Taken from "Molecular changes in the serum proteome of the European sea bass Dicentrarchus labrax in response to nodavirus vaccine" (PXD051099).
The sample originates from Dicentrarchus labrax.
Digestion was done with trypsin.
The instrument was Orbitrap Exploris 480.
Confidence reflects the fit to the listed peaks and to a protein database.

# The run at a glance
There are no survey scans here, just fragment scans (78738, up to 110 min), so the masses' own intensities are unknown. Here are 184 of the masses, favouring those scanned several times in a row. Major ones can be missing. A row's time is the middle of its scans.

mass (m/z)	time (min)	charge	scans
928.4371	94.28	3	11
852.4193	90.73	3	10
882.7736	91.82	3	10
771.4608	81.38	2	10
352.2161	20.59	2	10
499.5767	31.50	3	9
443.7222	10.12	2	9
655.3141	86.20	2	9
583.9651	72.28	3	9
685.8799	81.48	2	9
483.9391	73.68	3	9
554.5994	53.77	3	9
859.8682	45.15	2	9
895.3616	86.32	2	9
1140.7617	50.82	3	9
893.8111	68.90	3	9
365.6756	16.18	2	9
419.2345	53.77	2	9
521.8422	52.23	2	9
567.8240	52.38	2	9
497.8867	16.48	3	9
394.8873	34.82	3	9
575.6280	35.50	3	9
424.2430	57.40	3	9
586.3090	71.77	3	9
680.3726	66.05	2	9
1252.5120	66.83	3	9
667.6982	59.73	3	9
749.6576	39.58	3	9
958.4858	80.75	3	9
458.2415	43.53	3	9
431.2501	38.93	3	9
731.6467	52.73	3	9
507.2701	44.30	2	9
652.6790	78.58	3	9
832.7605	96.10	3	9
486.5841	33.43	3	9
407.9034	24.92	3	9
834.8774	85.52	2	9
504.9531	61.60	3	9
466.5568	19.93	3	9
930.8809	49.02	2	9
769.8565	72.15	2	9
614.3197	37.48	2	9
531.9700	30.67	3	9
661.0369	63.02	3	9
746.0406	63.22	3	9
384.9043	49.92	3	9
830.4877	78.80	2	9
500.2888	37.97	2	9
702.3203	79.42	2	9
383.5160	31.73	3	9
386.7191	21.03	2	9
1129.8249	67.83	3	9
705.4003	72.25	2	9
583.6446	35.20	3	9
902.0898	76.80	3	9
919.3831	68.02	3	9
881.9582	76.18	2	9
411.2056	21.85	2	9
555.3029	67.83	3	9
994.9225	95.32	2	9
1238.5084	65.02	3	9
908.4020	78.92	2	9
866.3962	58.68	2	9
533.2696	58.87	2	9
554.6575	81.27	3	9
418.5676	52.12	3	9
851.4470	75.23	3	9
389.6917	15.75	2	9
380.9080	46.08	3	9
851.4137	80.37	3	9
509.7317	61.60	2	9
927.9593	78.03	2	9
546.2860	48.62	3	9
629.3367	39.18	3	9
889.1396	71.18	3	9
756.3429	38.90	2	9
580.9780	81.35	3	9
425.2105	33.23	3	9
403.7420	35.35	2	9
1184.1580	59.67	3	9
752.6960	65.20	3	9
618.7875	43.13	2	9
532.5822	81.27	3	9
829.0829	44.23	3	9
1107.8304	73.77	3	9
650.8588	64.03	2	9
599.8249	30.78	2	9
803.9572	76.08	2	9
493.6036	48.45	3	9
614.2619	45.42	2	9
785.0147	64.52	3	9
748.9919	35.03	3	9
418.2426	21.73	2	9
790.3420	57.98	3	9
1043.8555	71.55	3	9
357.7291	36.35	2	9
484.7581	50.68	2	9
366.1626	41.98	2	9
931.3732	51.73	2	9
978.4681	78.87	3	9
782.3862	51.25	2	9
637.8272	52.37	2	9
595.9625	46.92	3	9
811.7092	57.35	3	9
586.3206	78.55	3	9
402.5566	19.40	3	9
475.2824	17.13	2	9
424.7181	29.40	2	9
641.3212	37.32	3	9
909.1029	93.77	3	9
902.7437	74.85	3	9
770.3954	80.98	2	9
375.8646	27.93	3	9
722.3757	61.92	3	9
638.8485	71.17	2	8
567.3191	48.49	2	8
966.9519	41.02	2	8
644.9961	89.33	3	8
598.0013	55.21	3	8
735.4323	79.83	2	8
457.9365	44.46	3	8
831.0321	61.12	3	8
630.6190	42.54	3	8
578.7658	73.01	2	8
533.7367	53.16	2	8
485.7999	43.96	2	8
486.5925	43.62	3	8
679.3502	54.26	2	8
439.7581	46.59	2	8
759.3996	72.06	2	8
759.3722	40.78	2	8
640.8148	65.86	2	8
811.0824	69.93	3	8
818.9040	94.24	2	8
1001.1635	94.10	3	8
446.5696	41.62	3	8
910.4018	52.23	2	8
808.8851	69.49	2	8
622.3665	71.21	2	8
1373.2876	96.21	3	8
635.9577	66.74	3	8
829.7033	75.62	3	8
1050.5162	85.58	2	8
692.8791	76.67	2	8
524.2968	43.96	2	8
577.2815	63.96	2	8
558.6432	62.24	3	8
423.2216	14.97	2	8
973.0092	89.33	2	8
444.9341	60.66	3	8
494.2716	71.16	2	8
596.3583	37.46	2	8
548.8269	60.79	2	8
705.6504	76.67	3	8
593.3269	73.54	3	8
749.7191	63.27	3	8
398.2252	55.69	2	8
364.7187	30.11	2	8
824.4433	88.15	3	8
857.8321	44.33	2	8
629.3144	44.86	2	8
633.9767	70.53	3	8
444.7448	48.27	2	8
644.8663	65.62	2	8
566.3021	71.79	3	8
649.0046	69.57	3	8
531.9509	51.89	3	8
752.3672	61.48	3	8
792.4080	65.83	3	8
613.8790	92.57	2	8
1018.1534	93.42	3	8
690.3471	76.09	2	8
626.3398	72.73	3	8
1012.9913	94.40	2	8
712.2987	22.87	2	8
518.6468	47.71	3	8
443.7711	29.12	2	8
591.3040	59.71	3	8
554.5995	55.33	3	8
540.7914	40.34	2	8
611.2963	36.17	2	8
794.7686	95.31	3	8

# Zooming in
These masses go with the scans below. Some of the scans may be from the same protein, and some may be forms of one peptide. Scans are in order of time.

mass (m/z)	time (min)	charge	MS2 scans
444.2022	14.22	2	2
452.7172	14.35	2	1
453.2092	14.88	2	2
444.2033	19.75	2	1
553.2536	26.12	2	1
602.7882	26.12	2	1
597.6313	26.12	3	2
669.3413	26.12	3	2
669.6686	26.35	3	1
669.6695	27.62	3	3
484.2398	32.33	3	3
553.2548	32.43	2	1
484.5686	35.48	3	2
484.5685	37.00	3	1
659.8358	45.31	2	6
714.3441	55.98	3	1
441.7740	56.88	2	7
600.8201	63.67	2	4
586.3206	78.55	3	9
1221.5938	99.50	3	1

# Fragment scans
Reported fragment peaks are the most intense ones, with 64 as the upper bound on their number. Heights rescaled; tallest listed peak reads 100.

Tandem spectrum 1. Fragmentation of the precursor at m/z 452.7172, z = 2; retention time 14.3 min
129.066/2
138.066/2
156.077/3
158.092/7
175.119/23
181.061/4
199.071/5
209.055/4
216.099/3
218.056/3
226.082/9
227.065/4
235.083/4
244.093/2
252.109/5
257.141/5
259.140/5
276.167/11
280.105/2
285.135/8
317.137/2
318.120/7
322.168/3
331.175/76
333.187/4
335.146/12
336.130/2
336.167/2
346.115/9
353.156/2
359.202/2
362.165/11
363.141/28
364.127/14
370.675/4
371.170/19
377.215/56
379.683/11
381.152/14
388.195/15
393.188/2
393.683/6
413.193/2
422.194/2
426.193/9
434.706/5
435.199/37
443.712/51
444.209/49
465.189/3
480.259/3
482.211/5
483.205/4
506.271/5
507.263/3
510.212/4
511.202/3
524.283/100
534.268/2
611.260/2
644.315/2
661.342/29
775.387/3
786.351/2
Top hit: ENHFTTR - confident
Source protein: Complement C3 (LOC127354389, A0A8C4HN87)
Ion assignments: 158.092 y1-NH3, 175.119 y1, 216.099 a2, 226.082 b2-H2O, 227.065 b2-NH3, 244.093 b2, 252.109 int. NH, 257.141 int. HF-CO, 259.140 y2-NH3, 276.167 y2, 285.135 int. HF, 322.168 y5-H2O^2, 331.175 y5^2, 353.156 a3, 359.202 y3-H2O, 363.141 b3-H2O, 364.127 b3-NH3, 377.215 y3, 379.683 y6-NH3^2, 381.152 b3, 388.195 y6^2, 443.712 p-H2O^2, 444.209 p-NH3^2, 506.271 y4-H2O, 510.212 b4-H2O, 524.283 y4, 611.260 b5-H2O, 644.315 y5-NH3, 661.342 y5, 775.387 y6

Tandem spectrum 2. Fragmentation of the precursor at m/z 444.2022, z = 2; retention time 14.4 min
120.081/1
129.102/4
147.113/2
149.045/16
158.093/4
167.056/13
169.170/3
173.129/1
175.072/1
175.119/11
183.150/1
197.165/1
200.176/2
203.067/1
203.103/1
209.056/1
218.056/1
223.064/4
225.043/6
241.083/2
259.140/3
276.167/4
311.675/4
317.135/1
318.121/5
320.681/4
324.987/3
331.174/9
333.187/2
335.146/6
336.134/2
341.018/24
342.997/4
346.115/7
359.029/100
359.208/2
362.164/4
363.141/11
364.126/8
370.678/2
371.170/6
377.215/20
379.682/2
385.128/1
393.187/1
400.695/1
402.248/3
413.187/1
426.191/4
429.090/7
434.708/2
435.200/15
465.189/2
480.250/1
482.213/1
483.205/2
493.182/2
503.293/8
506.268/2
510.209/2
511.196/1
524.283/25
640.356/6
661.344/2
Relative to scan 1, this peptide measures about 17.03 Da lighter. Recurring here: scan 1's y1, y2, y3, y4, y5 and y5^2. Moved by the same mass, divided by the ion's charge: that scan's b3 to 364.126, y6^2 to 379.682.
Top hit: EN[Ammonia-loss]HFTTR - leaning
Source protein: Complement C3 (LOC127354389, A0A8C4HN87), if the peptide is right
Ion assignments: 120.081 imm. F, 158.093 y1-NH3, 175.119 y1, 209.056 b2-H2O, 259.140 y2-NH3, 276.167 y2, 331.174 y5^2, 336.134 a3, 346.115 b3-H2O, 359.208 y3-H2O, 364.126 b3, 370.678 y6-H2O^2, 371.170 y6-NH3^2, 377.215 y3, 379.682 y6^2, 435.200 p-H2O^2, 493.182 b4-H2O, 506.268 y4-H2O, 511.196 b4, 524.283 y4, 661.344 y5

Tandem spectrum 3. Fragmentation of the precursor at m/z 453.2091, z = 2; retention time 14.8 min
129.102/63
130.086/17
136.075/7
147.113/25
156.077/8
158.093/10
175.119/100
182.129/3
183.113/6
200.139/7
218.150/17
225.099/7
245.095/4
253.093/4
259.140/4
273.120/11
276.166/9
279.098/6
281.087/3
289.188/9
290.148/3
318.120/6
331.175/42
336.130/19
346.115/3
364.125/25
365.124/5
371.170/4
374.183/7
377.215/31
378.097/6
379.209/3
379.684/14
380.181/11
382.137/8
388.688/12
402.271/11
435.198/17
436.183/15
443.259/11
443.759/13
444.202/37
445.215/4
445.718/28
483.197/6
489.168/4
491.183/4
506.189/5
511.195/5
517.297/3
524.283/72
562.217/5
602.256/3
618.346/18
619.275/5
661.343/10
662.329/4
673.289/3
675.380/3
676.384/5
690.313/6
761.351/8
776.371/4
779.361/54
Against scan 1, this peptide measures about 0.98 Da heavier. Shared peaks include scan 1's y1, y2, y3, y4, y5 and y5^2. Moved by the same mass, divided by the ion's charge: scan 1's b3 to 382.137, y6 to 776.371, y6^2 to 388.688.
Top hit: EN[Deamidated]HFTTR - confident
Source protein: Complement C3 (LOC127354389, A0A8C4HN87)
Ion assignments: 158.093 y1-NH3, 175.119 y1, 225.099 int. N[Deamidated]H-CO, 253.093 int. N[Deamidated]H, 259.140 y2-NH3, 276.166 y2, 331.175 y5^2, 364.125 b3-H2O, 377.215 y3, 379.684 y6-H2O^2, 382.137 b3, 388.688 y6^2, 444.202 p-H2O^2, 511.195 b4-H2O, 524.283 y4, 661.343 y5, 776.371 y6

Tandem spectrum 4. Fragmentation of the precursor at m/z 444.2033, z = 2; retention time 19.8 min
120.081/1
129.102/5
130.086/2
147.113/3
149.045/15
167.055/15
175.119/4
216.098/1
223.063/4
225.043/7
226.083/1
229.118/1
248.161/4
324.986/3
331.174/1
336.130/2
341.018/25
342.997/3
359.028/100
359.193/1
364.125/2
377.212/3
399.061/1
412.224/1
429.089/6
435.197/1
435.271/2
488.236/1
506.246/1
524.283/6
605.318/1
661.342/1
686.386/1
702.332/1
Top hit: EN[Ammonia-loss]HFTTR - tentative
Source protein: Complement C3 (LOC127354389, A0A8C4HN87), if the peptide is right
Ion assignments: 120.081 imm. F, 175.119 y1, 331.174 y5^2, 336.130 a3, 364.125 b3, 377.212 y3, 435.197 p-H2O^2, 524.283 y4, 661.342 y5

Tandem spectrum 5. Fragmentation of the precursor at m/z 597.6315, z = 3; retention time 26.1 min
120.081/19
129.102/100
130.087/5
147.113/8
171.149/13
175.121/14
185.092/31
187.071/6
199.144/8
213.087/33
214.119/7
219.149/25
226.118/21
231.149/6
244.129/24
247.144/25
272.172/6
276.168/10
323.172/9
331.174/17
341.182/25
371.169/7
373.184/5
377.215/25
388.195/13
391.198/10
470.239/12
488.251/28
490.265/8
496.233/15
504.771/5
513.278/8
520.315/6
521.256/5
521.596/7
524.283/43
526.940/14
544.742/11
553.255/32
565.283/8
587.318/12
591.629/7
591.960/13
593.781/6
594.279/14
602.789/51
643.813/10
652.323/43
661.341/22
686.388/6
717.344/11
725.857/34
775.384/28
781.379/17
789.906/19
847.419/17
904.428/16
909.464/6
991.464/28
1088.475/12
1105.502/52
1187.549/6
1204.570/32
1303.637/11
Compared with scan 1, the neutral mass is about 886.45 Da heavier. Recurring here: scan 1's y1, y2, y3, y4, y5, y5^2, y6 and y6^2.
Top hit: PDKFVVNSENHFTTR - confident
Source protein: Complement C3 (LOC127354389, A0A8C4HN87)
Ion assignments: 120.081 imm. F, 171.149 int. VV-CO, 175.121 y1, 185.092 a2, 199.144 int. VV, 213.087 b2, 214.119 int. VN, 219.149 int. FV-CO, 244.129 int. DK, 247.144 int. FV, 276.168 y2, 323.172 b3-H2O, 331.174 y5^2, 341.182 b3, 377.215 y3, 388.195 y6^2, 391.198 int. DKF, 470.239 b4-H2O, 488.251 b4, 490.265 int. DKFV, 496.233 y8^2, 524.283 y4, 526.940 y13^3, 544.742 y9-NH3^2, 553.255 y9^2, 565.283 y14^3, 587.318 b5, 591.629 p-H2O^3, 591.960 p-NH3^3, 593.781 y10-H2O^2, 594.279 y10-NH3^2, 602.789 y10^2, 643.813 y11-NH3^2, 652.323 y11^2, 661.341 y5, 686.388 b6, 717.344 y12-NH3^2, 725.857 y12^2, 775.384 y6, 789.906 y13^2, 847.419 y14^2, 904.428 y7, 991.464 y8, 1088.475 y9-NH3, 1105.502 y9, 1187.549 y10-NH3, 1204.570 y10, 1303.637 y11

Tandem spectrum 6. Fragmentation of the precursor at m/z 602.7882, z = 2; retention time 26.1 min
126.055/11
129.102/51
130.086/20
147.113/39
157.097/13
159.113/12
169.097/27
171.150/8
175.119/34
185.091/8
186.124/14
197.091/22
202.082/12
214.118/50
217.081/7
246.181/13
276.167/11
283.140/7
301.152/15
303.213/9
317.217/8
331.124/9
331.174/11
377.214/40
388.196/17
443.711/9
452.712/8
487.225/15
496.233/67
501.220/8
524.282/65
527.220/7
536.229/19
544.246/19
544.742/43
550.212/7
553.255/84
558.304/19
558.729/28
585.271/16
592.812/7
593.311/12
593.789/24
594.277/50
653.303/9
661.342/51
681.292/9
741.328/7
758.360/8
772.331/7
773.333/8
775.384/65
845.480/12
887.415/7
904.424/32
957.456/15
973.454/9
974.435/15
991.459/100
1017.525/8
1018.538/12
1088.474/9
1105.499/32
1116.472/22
Relative to scan 1, the neutral mass is about 300.14 Da heavier. The peaks in common include that scan's y1, y2, y3, y4, y5, y5^2, y6 and y6^2. Moved by the same mass: that scan's b3 to 681.292 (b6 here).
Top hit: VNSENHFTTR - confident
Source protein: Complement C3 (LOC127354389, A0A8C4HN87)
Ion assignments: 175.119 y1, 186.124 a2, 197.091 b2-NH3, 202.082 int. NS, 214.118 b2, 217.081 int. SE, 276.167 y2, 283.140 b3-H2O, 301.152 b3, 331.124 int. NSE, 331.174 y5^2, 377.214 y3, 388.196 y6^2, 443.711 y7-H2O^2, 452.712 y7^2, 487.225 y8-H2O^2, 496.233 y8^2, 524.282 y4, 544.742 y9-NH3^2, 553.255 y9^2, 593.789 p-H2O^2, 594.277 p-NH3^2, 653.303 a6, 661.342 y5, 681.292 b6, 758.360 y6-NH3, 775.384 y6, 904.424 y7, 973.454 y8-H2O, 974.435 y8-NH3, 991.459 y8, 1088.474 y9-NH3, 1105.499 y9

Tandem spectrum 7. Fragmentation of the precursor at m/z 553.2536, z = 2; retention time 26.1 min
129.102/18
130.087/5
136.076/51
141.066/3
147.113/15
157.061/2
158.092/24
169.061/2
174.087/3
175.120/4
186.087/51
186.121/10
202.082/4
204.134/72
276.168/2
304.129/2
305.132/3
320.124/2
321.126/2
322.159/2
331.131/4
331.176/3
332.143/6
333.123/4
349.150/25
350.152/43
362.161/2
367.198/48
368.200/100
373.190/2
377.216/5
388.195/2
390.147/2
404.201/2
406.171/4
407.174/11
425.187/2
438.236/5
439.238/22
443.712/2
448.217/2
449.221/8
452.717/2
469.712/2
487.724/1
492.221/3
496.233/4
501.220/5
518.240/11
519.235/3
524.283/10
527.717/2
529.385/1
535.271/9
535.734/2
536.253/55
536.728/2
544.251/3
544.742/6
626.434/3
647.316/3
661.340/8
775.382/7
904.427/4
Against scan 6, this peptide measures about 99.07 Da lighter. Shared peaks include scan 6's y4, y5, y5^2, y6, y6^2, y7, y7^2 and y8^2. Shifted by that mass: that scan's b3 to 202.082 (b2 here).
Top hit: NSENHFTTR - fairly confident
Source protein: Complement C3 (LOC127354389, A0A8C4HN87)
Ion assignments: 158.092 y1-NH3, 174.087 a2, 175.120 y1, 202.082 b2, 276.168 y2, 331.131 b3, 331.176 y5^2, 377.216 y3, 388.195 y6^2, 443.712 y7-H2O^2, 452.717 y7^2, 487.724 y8-NH3^2, 496.233 y8^2, 524.283 y4, 544.251 p-H2O^2, 544.742 p-NH3^2, 661.340 y5, 775.382 y6, 904.427 y7

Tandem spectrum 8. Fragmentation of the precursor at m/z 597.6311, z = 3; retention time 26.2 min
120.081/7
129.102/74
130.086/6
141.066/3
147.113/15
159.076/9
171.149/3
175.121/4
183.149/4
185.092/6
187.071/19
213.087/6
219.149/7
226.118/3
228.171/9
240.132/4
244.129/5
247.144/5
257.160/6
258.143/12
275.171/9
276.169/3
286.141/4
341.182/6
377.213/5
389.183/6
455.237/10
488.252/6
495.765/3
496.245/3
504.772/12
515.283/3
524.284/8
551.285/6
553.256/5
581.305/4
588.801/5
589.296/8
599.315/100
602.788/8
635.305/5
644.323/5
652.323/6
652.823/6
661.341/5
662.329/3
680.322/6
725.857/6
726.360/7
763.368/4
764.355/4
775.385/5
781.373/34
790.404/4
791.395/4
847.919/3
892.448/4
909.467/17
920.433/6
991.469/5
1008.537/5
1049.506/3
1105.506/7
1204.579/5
The same precursor as scan 5 and at about the same time. Recurring here: that scan's y6, y8, y9, y9^2, y10, y10^2, y11^2 and y12^2.
Top hit: PDKFVVNSENHFTTR - confident
Source protein: Complement C3 (LOC127354389, A0A8C4HN87)
Ion assignments: 120.081 imm. F, 175.121 y1, 185.092 a2, 213.087 b2, 276.169 y2, 341.182 b3, 377.213 y3, 488.252 b4, 524.284 y4, 553.256 y9^2, 602.788 y10^2, 644.323 y5-NH3, 652.323 y11^2, 652.823 y11^2 isotope, 661.341 y5, 725.857 y12^2, 726.360 y12^2 isotope, 775.385 y6, 991.469 y8, 1105.506 y9, 1204.579 y10

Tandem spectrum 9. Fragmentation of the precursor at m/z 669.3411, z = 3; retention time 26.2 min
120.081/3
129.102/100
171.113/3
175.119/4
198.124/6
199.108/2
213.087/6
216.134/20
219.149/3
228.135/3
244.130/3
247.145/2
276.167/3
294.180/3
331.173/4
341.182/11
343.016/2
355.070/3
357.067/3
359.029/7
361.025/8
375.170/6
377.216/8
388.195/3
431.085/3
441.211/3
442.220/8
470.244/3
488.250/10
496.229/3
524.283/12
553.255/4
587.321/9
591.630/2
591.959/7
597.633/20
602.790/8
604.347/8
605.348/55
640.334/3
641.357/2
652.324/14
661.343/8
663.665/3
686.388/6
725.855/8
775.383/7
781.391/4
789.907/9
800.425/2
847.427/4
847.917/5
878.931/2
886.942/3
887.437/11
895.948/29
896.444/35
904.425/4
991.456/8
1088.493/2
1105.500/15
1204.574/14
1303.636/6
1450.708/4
Compared with scan 5, the neutral mass is about 215.13 Da heavier. The peaks in common include that scan's y9^2, y10, y10^2, y11, y11^2, y12^2, y13^2 and y14^2.
Top hit: SKPDKFVVNSENHFTTR - confident
Source protein: Complement C3 (LOC127354389, A0A8C4HN87)
Ion assignments: 120.081 imm. F, 175.119 y1, 198.124 b2-H2O, 199.108 b2-NH3, 216.134 b2, 276.167 y2, 331.173 y5^2, 341.182 int. KPD, 377.216 y3, 388.195 y6^2, 488.250 int. PDKF, 496.229 y8^2, 524.283 y4, 553.255 y9^2, 587.321 int. PDKFV, 597.633 y15^3, 602.790 y10^2, 640.334 y16^3, 652.324 y11^2, 661.343 y5, 663.665 p-NH3^3, 686.388 int. PDKFVV, 725.855 y12^2, 775.383 y6, 781.391 y13-NH3^2, 789.907 y13^2, 847.427 y14^2, 886.942 y15-H2O^2, 887.437 y15-NH3^2, 895.948 y15^2, 896.444 y15^2 isotope, 904.425 y7, 991.456 y8, 1105.500 y9, 1204.574 y10, 1303.636 y11, 1450.708 y12

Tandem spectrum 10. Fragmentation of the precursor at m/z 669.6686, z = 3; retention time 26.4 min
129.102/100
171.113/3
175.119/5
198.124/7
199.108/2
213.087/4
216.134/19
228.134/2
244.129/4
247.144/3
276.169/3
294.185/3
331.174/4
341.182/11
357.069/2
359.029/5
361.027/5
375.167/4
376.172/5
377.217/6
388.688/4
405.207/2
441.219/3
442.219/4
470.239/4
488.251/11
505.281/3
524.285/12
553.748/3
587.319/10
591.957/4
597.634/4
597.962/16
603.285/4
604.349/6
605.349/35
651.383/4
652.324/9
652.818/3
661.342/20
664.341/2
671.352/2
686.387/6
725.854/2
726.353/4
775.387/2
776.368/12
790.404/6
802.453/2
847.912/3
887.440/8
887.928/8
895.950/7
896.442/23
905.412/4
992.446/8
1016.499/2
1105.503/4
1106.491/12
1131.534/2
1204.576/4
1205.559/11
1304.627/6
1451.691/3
Relative to scan 9, the neutral mass is about 0.98 Da heavier. Shared peaks include that scan's b2, y1, y2, y3, y4, y5 and y5^2. Moved by the same mass, divided by the ion's charge: that scan's y6 to 776.368, y6^2 to 388.688, y7 to 905.412, y8 to 992.446, y9 to 1106.491.
Top hit: SKPDKFVVNSEN[Deamidated]HFTTR - confident
Source protein: Complement C3 (LOC127354389, A0A8C4HN87)
Ion assignments: 175.119 y1, 198.124 b2-H2O, 199.108 b2-NH3, 213.087 int. PD, 216.134 b2, 244.129 int. DK, 247.144 int. FV, 276.169 y2, 331.174 y5^2, 341.182 int. KPD, 377.217 y3, 388.688 y6^2, 488.251 int. PDKF, 524.285 y4, 553.748 y9^2, 587.319 int. PDKFV, 597.962 y15^3, 603.285 y10^2, 652.818 y11^2, 661.342 y5, 686.387 int. PDKFVV, 726.353 y12^2, 776.368 y6, 790.404 y13^2, 802.453 b7, 847.912 y14^2, 887.440 y15-H2O^2, 887.928 y15-NH3^2, 896.442 y15^2, 905.412 y7, 992.446 y8, 1106.491 y9, 1205.559 y10, 1304.627 y11, 1451.691 y12

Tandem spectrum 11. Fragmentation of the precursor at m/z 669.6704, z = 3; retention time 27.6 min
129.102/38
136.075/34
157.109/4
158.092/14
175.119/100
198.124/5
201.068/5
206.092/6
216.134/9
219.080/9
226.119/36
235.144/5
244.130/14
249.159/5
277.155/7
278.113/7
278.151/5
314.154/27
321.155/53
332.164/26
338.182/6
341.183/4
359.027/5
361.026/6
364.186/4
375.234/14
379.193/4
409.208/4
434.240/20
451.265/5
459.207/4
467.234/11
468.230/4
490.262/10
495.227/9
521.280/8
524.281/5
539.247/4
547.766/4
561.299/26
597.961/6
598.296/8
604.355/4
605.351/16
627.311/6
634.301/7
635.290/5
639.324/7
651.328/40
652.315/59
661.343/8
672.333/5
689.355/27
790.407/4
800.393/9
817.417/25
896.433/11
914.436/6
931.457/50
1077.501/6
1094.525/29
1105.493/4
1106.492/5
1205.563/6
Top hit: SKPDKFVVNSEN[Deamidated]HFTTR - doubtful; else SKPDKFVVN[Deamidated]SENHFTTR - doubtful
These differ only in where the modification sits.
Source protein: Complement C3 (LOC127354389, A0A8C4HN87), if the peptide is right
Ion assignments under the best match: 157.109 y1-H2O, 158.092 y1-NH3, 175.119 y1, 198.124 b2-H2O, 216.134 b2, 451.265 b8^2, 524.281 y4, 597.961 y15^3, 598.296 y15^3 isotope, 661.343 y5, 790.407 y13^2, 896.433 y15^2, 1106.492 y9, 1205.563 y10

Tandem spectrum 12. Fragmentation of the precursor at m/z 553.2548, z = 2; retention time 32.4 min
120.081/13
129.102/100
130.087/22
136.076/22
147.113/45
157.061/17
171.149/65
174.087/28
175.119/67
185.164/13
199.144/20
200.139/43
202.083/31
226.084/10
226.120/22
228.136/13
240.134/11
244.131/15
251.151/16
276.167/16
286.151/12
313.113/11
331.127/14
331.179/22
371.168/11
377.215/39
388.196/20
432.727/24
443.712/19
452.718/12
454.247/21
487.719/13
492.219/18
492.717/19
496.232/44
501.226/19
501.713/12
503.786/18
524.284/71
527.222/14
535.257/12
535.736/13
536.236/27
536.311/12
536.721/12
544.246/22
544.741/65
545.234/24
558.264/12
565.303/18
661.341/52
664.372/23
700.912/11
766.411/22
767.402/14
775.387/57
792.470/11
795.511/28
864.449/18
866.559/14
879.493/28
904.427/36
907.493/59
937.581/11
Same precursor as scan 7, but 6 min later. Recurring here: scan 7's y4, y5, y5^2, y6, y6^2, y7, y7^2 and y8^2.
Top hit: NSENHFTTR - confident
Source protein: Complement C3 (LOC127354389, A0A8C4HN87)
Ion assignments: 120.081 imm. F, 174.087 a2, 175.119 y1, 202.083 b2, 276.167 y2, 313.113 b3-H2O, 331.127 b3, 331.179 y5^2, 377.215 y3, 388.196 y6^2, 443.712 y7-H2O^2, 452.718 y7^2, 487.719 y8-NH3^2, 496.232 y8^2, 524.284 y4, 544.246 p-H2O^2, 544.741 p-NH3^2, 661.341 y5, 775.387 y6, 904.427 y7

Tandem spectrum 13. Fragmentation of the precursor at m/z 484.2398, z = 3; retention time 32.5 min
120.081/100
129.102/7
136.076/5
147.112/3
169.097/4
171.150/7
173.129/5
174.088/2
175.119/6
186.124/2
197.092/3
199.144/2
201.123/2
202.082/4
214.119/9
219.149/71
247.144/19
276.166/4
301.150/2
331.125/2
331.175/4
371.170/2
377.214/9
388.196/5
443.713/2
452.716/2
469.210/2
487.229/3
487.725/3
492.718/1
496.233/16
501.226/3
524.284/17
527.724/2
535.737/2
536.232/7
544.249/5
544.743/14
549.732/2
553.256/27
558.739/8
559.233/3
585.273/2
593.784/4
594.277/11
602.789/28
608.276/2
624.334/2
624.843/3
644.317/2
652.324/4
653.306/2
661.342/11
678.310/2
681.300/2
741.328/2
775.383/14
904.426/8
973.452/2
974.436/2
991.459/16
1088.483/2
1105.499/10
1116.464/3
Against scan 6, the neutral mass is about 246.14 Da heavier. Recurring here: that scan's y6, y6^2, y7, y7^2, y8, y8^2, y9 and y9^2.
Top hit: FVVNSENHFTTR - confident
Source protein: Complement C3 (LOC127354389, A0A8C4HN87)
Ion assignments: 120.081 imm. F, 171.150 int. VV-CO, 174.088 int. NS-CO, 175.119 y1, 186.124 int. VN-CO, 199.144 int. VV, 202.082 int. NS, 214.119 int. VN, 219.149 a2, 247.144 b2, 276.166 y2, 301.150 int. VNS, 331.125 int. NSE, 331.175 y5^2, 377.214 y3, 388.196 y6^2, 443.713 y7-H2O^2, 452.716 y7^2, 487.229 y8-H2O^2, 487.725 y8-NH3^2, 496.233 y8^2, 524.284 y4, 544.249 y9-H2O^2, 544.743 y9-NH3^2, 553.256 y9^2, 593.784 y10-H2O^2, 594.277 y10-NH3^2, 602.789 y10^2, 644.317 y5-NH3, 652.324 y11^2, 661.342 y5, 775.383 y6, 904.426 y7, 973.452 y8-H2O, 974.436 y8-NH3, 991.459 y8, 1088.483 y9-NH3, 1105.499 y9

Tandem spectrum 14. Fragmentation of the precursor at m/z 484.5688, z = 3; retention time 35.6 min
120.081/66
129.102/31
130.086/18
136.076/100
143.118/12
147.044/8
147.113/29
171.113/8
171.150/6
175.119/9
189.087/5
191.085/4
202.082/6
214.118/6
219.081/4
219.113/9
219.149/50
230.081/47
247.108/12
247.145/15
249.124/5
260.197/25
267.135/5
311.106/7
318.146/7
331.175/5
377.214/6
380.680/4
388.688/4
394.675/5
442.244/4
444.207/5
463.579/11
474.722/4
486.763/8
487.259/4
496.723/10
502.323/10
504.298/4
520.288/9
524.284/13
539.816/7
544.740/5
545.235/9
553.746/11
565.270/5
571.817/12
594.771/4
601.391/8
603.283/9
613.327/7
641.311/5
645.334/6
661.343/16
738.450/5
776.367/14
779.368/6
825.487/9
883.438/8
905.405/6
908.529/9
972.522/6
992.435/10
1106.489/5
Relative to scan 13, this peptide measures about 0.99 Da heavier. The peaks in common include scan 13's b2, y1, y3, y4, y5 and y5^2. Shifted by that mass, divided by the ion's charge: scan 13's y6 to 776.367, y6^2 to 388.688, y7 to 905.405, y8 to 992.435, y8^2 to 496.723.
Top hit: FVVNSEN[Deamidated]HFTTR - confident
Source protein: Complement C3 (LOC127354389, A0A8C4HN87)
Ion assignments: 120.081 imm. F, 175.119 y1, 219.149 a2, 247.145 b2, 331.175 y5^2, 377.214 y3, 388.688 y6^2, 442.244 b4-H2O, 444.207 y7-H2O^2, 496.723 y8^2, 524.284 y4, 544.740 y9-H2O^2, 545.235 y9-NH3^2, 553.746 y9^2, 594.771 y10-NH3^2, 603.283 y10^2, 661.343 y5, 776.367 y6, 905.405 y7, 992.435 y8, 1106.489 y9

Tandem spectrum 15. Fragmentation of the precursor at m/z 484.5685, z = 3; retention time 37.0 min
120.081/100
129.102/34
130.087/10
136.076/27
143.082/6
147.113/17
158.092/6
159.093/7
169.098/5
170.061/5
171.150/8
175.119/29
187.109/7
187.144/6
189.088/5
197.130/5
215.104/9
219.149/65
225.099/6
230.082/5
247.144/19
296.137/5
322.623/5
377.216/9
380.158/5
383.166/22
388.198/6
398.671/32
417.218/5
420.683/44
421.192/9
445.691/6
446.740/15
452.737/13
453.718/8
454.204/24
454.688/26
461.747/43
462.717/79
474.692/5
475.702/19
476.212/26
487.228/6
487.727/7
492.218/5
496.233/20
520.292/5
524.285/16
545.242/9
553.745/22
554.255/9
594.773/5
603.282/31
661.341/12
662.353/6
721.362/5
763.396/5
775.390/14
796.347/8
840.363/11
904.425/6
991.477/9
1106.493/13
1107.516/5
The same precursor as scan 14. A modification may sit on another residue here, which would move the fragments between the two sites. Shared peaks include that scan's b2, y1, y3, y4, y5, y9, y9^2 and y10^2.
Top hit: FVVN[Deamidated]SENHFTTR - confident
Source protein: Complement C3 (LOC127354389, A0A8C4HN87)
Ion assignments: 120.081 imm. F, 158.092 y1-NH3, 175.119 y1, 219.149 a2, 247.144 b2, 377.216 y3, 388.198 y6^2, 487.228 y8-H2O^2, 487.727 y8-NH3^2, 496.233 y8^2, 524.285 y4, 545.242 y9-NH3^2, 553.745 y9^2, 594.773 y10-NH3^2, 603.282 y10^2, 661.341 y5, 775.390 y6, 904.425 y7, 991.477 y8, 1106.493 y9

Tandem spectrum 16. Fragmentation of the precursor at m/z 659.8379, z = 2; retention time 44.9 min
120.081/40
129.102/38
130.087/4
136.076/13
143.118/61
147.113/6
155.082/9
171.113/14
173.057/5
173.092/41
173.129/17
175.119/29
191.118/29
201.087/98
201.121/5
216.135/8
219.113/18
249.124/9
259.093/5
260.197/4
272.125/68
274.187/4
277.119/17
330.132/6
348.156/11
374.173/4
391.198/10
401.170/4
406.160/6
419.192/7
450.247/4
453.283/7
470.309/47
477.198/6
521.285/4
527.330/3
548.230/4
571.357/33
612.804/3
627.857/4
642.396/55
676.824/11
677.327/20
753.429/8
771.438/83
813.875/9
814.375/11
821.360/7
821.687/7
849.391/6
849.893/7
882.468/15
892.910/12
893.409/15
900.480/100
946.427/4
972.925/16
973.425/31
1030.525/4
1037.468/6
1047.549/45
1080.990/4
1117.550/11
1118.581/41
Top hit: AEAFEEATPVVR - confident
Source protein: Complement C3 (LOC127354389, A0A8C4HN87)
Ion assignments: 120.081 imm. F, 173.092 a2, 175.119 y1, 191.118 int. AF-CO, 201.087 b2, 219.113 int. AF, 249.124 int. FE-CO, 259.093 int. EE, 272.125 b3, 274.187 y2, 277.119 int. FE, 330.132 int. EEA, 348.156 int. EAF, 391.198 a4, 406.160 int. FEE, 419.192 b4, 453.283 y4-NH3, 470.309 y4, 477.198 int. EAFE, 571.357 y5, 642.396 y6, 753.429 y7-H2O, 771.438 y7, 882.468 y8-H2O, 900.480 y8, 1030.525 y9-NH3, 1047.549 y9, 1118.581 y10

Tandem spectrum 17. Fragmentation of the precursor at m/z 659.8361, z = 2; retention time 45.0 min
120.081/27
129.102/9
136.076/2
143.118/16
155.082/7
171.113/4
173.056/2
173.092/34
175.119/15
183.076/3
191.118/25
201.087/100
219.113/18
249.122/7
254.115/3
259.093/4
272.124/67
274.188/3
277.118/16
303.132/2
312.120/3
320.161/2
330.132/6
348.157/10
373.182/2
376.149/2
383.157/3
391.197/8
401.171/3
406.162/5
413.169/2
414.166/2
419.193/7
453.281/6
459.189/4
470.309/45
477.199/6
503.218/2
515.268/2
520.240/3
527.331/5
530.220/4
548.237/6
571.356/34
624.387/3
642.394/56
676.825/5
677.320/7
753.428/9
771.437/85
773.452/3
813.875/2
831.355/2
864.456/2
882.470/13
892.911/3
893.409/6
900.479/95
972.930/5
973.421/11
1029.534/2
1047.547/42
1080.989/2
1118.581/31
Same precursor as scan 16 and at about the same time. The peaks in common include that scan's y2, y4, y5, y6, y7, y8, y9 and y10.
Top hit: AEAFEEATPVVR - confident
Source protein: Complement C3 (LOC127354389, A0A8C4HN87)
Ion assignments: 120.081 imm. F, 173.092 a2, 175.119 y1, 183.076 b2-H2O, 191.118 int. AF-CO, 201.087 b2, 219.113 int. AF, 249.122 int. FE-CO, 254.115 b3-H2O, 259.093 int. EE, 272.124 b3, 274.188 y2, 277.118 int. FE, 312.120 int. EEA-H2O, 330.132 int. EEA, 348.157 int. EAF, 391.197 a4, 406.162 int. FEE, 419.193 b4, 453.281 y4-NH3, 470.309 y4, 477.199 int. EAFE, 515.268 y9-H2O^2, 520.240 a5, 530.220 b5-H2O, 548.237 b5, 571.356 y5, 624.387 y6-H2O, 642.394 y6, 753.428 y7-H2O, 771.437 y7, 831.355 b8-H2O, 882.470 y8-H2O, 900.479 y8, 1029.534 y9-H2O, 1047.547 y9, 1118.581 y10

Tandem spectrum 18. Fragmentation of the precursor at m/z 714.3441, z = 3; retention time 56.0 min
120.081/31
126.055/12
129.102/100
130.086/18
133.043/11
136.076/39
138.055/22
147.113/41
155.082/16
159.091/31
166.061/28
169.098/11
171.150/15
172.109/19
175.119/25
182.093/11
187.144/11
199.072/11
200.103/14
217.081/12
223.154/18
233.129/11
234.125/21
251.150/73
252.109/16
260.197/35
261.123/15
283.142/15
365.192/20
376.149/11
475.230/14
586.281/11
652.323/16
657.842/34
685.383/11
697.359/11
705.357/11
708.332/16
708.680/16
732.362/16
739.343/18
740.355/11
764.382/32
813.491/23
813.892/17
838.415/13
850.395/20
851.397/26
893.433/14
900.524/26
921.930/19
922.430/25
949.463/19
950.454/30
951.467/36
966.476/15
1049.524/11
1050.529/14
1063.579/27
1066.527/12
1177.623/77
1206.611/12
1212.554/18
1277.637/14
Top hit: QAVSEYWANAKEPEYDLK - confident
Source protein: Complement C3 (LOC127354389, A0A8C4HN87)
Ion assignments: 129.102 y1-H2O, 130.086 y1-NH3, 136.076 imm. Y, 147.113 y1, 159.091 imm. W, 172.109 a2, 182.093 b2-H2O, 200.103 b2, 260.197 y2, 732.362 y12^2, 764.382 y6, 813.892 y13^2, 893.433 y7, 921.930 y15^2, 922.430 y15^2 isotope, 1206.611 y10, 1277.637 y11

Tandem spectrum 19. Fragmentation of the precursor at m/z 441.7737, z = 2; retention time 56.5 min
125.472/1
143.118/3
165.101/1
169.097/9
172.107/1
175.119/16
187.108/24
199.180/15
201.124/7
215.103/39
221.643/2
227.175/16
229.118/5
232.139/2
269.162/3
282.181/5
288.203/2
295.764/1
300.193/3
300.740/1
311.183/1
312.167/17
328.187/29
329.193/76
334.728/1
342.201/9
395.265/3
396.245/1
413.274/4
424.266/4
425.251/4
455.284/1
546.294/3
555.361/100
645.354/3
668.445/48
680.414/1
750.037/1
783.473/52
Top hit: VDILLPGR - confident
Source protein: Complement C3 (LOC127354389, A0A8C4HN87)
Ion assignments: 175.119 y1, 187.108 a2, 199.180 int. IL-CO, 201.124 int. DI-CO, 215.103 b2, 221.643 y4^2, 227.175 int. IL, 229.118 int. DI, 232.139 y2, 300.193 a3, 311.183 y3-H2O, 312.167 y3-NH3, 328.187 b3, 329.193 y3, 334.728 y6^2, 342.201 int. DIL, 424.266 y4-H2O, 425.251 y4-NH3, 455.284 int. DILL, 555.361 y5, 668.445 y6, 783.473 y7

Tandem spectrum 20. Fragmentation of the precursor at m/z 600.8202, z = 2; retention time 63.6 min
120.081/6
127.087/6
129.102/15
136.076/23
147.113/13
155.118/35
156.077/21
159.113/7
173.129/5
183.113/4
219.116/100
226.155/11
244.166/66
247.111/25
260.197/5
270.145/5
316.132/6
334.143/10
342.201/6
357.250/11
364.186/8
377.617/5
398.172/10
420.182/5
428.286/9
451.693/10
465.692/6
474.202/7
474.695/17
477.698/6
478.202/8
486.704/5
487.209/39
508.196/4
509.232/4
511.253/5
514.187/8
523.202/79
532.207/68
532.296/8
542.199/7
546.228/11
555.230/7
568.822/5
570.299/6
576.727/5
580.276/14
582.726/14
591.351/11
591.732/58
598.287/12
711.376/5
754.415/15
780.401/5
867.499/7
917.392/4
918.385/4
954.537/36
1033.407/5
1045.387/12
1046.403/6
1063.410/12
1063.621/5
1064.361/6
Top hit: M[Oxidation]VSLYYALPK - confident
Source protein: Complement C3 (LOC127354389, A0A8C4HN87)
Ion assignments: 129.102 y1-H2O, 136.076 imm. Y, 147.113 y1, 183.113 b2-CH4SO, 219.116 a2, 226.155 y2-H2O, 244.166 y2, 247.111 b2, 270.145 b3-CH4SO, 316.132 b3-H2O, 334.143 b3, 357.250 y3, 364.186 int. SLY, 398.172 int. YYA, 428.286 y4, 511.253 int. LYYA, 568.822 p-CH4SO^2, 591.351 y5, 754.415 y6, 867.499 y7, 954.537 y8

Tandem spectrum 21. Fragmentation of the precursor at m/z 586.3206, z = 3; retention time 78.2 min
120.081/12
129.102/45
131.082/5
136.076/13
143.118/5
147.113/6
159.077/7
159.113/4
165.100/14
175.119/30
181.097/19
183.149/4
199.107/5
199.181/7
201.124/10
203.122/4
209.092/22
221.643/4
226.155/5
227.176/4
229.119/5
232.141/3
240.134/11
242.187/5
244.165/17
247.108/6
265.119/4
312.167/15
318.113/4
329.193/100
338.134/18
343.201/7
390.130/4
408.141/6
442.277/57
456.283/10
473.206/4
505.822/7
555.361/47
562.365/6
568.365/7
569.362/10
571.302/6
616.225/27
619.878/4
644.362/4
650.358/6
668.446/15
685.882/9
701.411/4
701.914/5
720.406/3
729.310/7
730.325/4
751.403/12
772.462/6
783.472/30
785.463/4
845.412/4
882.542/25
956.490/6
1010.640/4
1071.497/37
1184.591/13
Compared with scan 19, this peptide measures about 874.41 Da heavier. Recurring here: scan 19's y1, y2, y3, y4^2, y5, y6 and y7.
Top hit: EPEYDLKVDILLPGR - confident
Source protein: Complement C3 (LOC127354389, A0A8C4HN87)
Ion assignments: 136.076 imm. Y, 165.100 y3^2, 175.119 y1, 199.107 a2, 199.181 int. IL-CO, 201.124 int. DL-CO, 209.092 b2-H2O, 221.643 y4^2, 227.176 int. IL, 229.119 int. DL, 232.141 y2, 242.187 int. LK, 312.167 y3-NH3, 329.193 y3, 338.134 b3-H2O, 390.130 int. EYD-H2O, 408.141 int. EYD, 442.277 y4, 456.283 int. DLKV, 505.822 y9^2, 555.361 y5, 562.365 y10^2, 616.225 b5-H2O, 619.878 y11^2, 668.446 y6, 701.411 y12^2, 701.914 y12^2 isotope, 729.310 b6-H2O, 783.472 y7, 882.542 y8, 1010.640 y9, 1071.497 b9-H2O, 1184.591 b10-H2O

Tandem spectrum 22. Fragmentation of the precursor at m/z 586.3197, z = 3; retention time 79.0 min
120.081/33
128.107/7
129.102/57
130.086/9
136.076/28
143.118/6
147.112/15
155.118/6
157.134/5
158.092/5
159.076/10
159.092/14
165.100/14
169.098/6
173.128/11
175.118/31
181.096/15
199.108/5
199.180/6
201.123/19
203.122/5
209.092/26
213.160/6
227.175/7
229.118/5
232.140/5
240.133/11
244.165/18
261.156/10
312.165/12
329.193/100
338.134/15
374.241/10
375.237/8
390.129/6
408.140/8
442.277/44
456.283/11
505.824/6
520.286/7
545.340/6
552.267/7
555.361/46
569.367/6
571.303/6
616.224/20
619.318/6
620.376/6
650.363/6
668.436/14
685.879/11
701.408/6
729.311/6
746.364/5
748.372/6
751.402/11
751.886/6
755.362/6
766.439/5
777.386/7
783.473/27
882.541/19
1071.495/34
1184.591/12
The same precursor as scan 21. Shared peaks include that scan's y3, y3^2, y4, y5, y7, y8, y9^2 and y12^2.
Top hit: EPEYDLKVDILLPGR - confident
Source protein: Complement C3 (LOC127354389, A0A8C4HN87)
Ion assignments: 136.076 imm. Y, 158.092 y1-NH3, 165.100 y3^2, 175.118 y1, 199.108 a2, 199.180 int. IL-CO, 201.123 int. DL-CO, 209.092 b2-H2O, 227.175 int. IL, 229.118 int. DL, 232.140 y2, 312.165 y3-NH3, 329.193 y3, 338.134 b3-H2O, 390.129 int. EYD-H2O, 408.140 int. EYD, 442.277 y4, 456.283 int. DLKV, 505.824 y9^2, 555.361 y5, 616.224 b5-H2O, 701.408 y12^2, 729.311 b6-H2O, 766.439 y7-NH3, 783.473 y7, 882.541 y8, 1071.495 b9-H2O, 1184.591 b10-H2O

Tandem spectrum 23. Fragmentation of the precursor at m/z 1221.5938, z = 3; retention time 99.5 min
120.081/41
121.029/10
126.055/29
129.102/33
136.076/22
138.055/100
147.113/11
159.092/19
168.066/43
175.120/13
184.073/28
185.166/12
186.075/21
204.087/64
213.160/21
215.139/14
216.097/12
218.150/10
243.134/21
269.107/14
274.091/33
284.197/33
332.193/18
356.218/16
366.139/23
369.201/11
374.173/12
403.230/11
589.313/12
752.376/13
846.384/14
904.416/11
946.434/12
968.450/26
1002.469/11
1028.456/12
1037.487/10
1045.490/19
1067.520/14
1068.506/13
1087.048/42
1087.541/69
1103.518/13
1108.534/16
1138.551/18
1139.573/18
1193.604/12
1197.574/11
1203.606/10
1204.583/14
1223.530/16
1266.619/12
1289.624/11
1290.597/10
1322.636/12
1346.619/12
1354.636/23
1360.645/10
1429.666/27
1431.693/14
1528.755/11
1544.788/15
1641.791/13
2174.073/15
Top hit: WFNQQQNVGGGFGSTQATIIVYQAVSEYWANAK - fairly confident
Source protein: Complement C3 (LOC127354389, A0A8C4HN87)
Ion assignments: 120.081 imm. F, 129.102 y1-H2O, 136.076 imm. Y, 147.113 y1, 159.092 imm. W, 218.150 y2, 332.193 y3, 403.230 y4, 589.313 y5, 752.376 y6, 946.434 b7, 968.450 y8, 1028.456 b8-NH3, 1045.490 b8, 1067.520 y9, 1138.551 y10, 1266.619 y11, 1429.666 y12, 1528.755 y13

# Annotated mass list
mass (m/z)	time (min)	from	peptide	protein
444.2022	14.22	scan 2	EN[Ammonia-loss]HFTTR (uncertain)	Complement C3 (A0A8C4HN87), if the peptide is right
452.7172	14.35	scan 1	ENHFTTR	Complement C3 (A0A8C4HN87)
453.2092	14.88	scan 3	EN[Deamidated]HFTTR	Complement C3 (A0A8C4HN87)
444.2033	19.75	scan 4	EN[Ammonia-loss]HFTTR (only a guess)	Complement C3 (A0A8C4HN87), if the peptide is right
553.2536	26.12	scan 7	NSENHFTTR	Complement C3 (A0A8C4HN87)
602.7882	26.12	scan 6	VNSENHFTTR	Complement C3 (A0A8C4HN87)
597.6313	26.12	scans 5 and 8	PDKFVVNSENHFTTR	Complement C3 (A0A8C4HN87)
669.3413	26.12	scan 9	SKPDKFVVNSENHFTTR	Complement C3 (A0A8C4HN87)
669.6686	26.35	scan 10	SKPDKFVVNSEN[Deamidated]HFTTR	Complement C3 (A0A8C4HN87)
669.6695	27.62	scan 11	SKPDKFVVNSEN[Deamidated]HFTTR (only a guess)	Complement C3 (A0A8C4HN87), if the peptide is right
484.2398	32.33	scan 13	FVVNSENHFTTR	Complement C3 (A0A8C4HN87)
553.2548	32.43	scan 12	NSENHFTTR	Complement C3 (A0A8C4HN87)
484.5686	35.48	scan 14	FVVNSEN[Deamidated]HFTTR	Complement C3 (A0A8C4HN87)
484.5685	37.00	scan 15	FVVN[Deamidated]SENHFTTR	Complement C3 (A0A8C4HN87)
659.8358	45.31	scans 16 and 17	AEAFEEATPVVR	Complement C3 (A0A8C4HN87)
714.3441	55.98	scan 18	QAVSEYWANAKEPEYDLK	Complement C3 (A0A8C4HN87)
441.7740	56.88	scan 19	VDILLPGR	Complement C3 (A0A8C4HN87)
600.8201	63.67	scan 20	M[Oxidation]VSLYYALPK	Complement C3 (A0A8C4HN87)
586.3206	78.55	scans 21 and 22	EPEYDLKVDILLPGR	Complement C3 (A0A8C4HN87)
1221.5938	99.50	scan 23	WFNQQQNVGGGFGSTQATIIVYQAVSEYWANAK	Complement C3 (A0A8C4HN87)

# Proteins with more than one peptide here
- Scans 1, 3, 5, 6, 7, 8, 9, 10, 12, 13, 14, 15, 16, 17, 18, 19, 20, 21, 22 and 23: 12 peptides of Complement C3 (LOC127354389, A0A8C4HN87). These scans cover residues 1221-1297 and 1322-1331 of its 1641 residues. Scans 2, 4 and 11 may belong here too.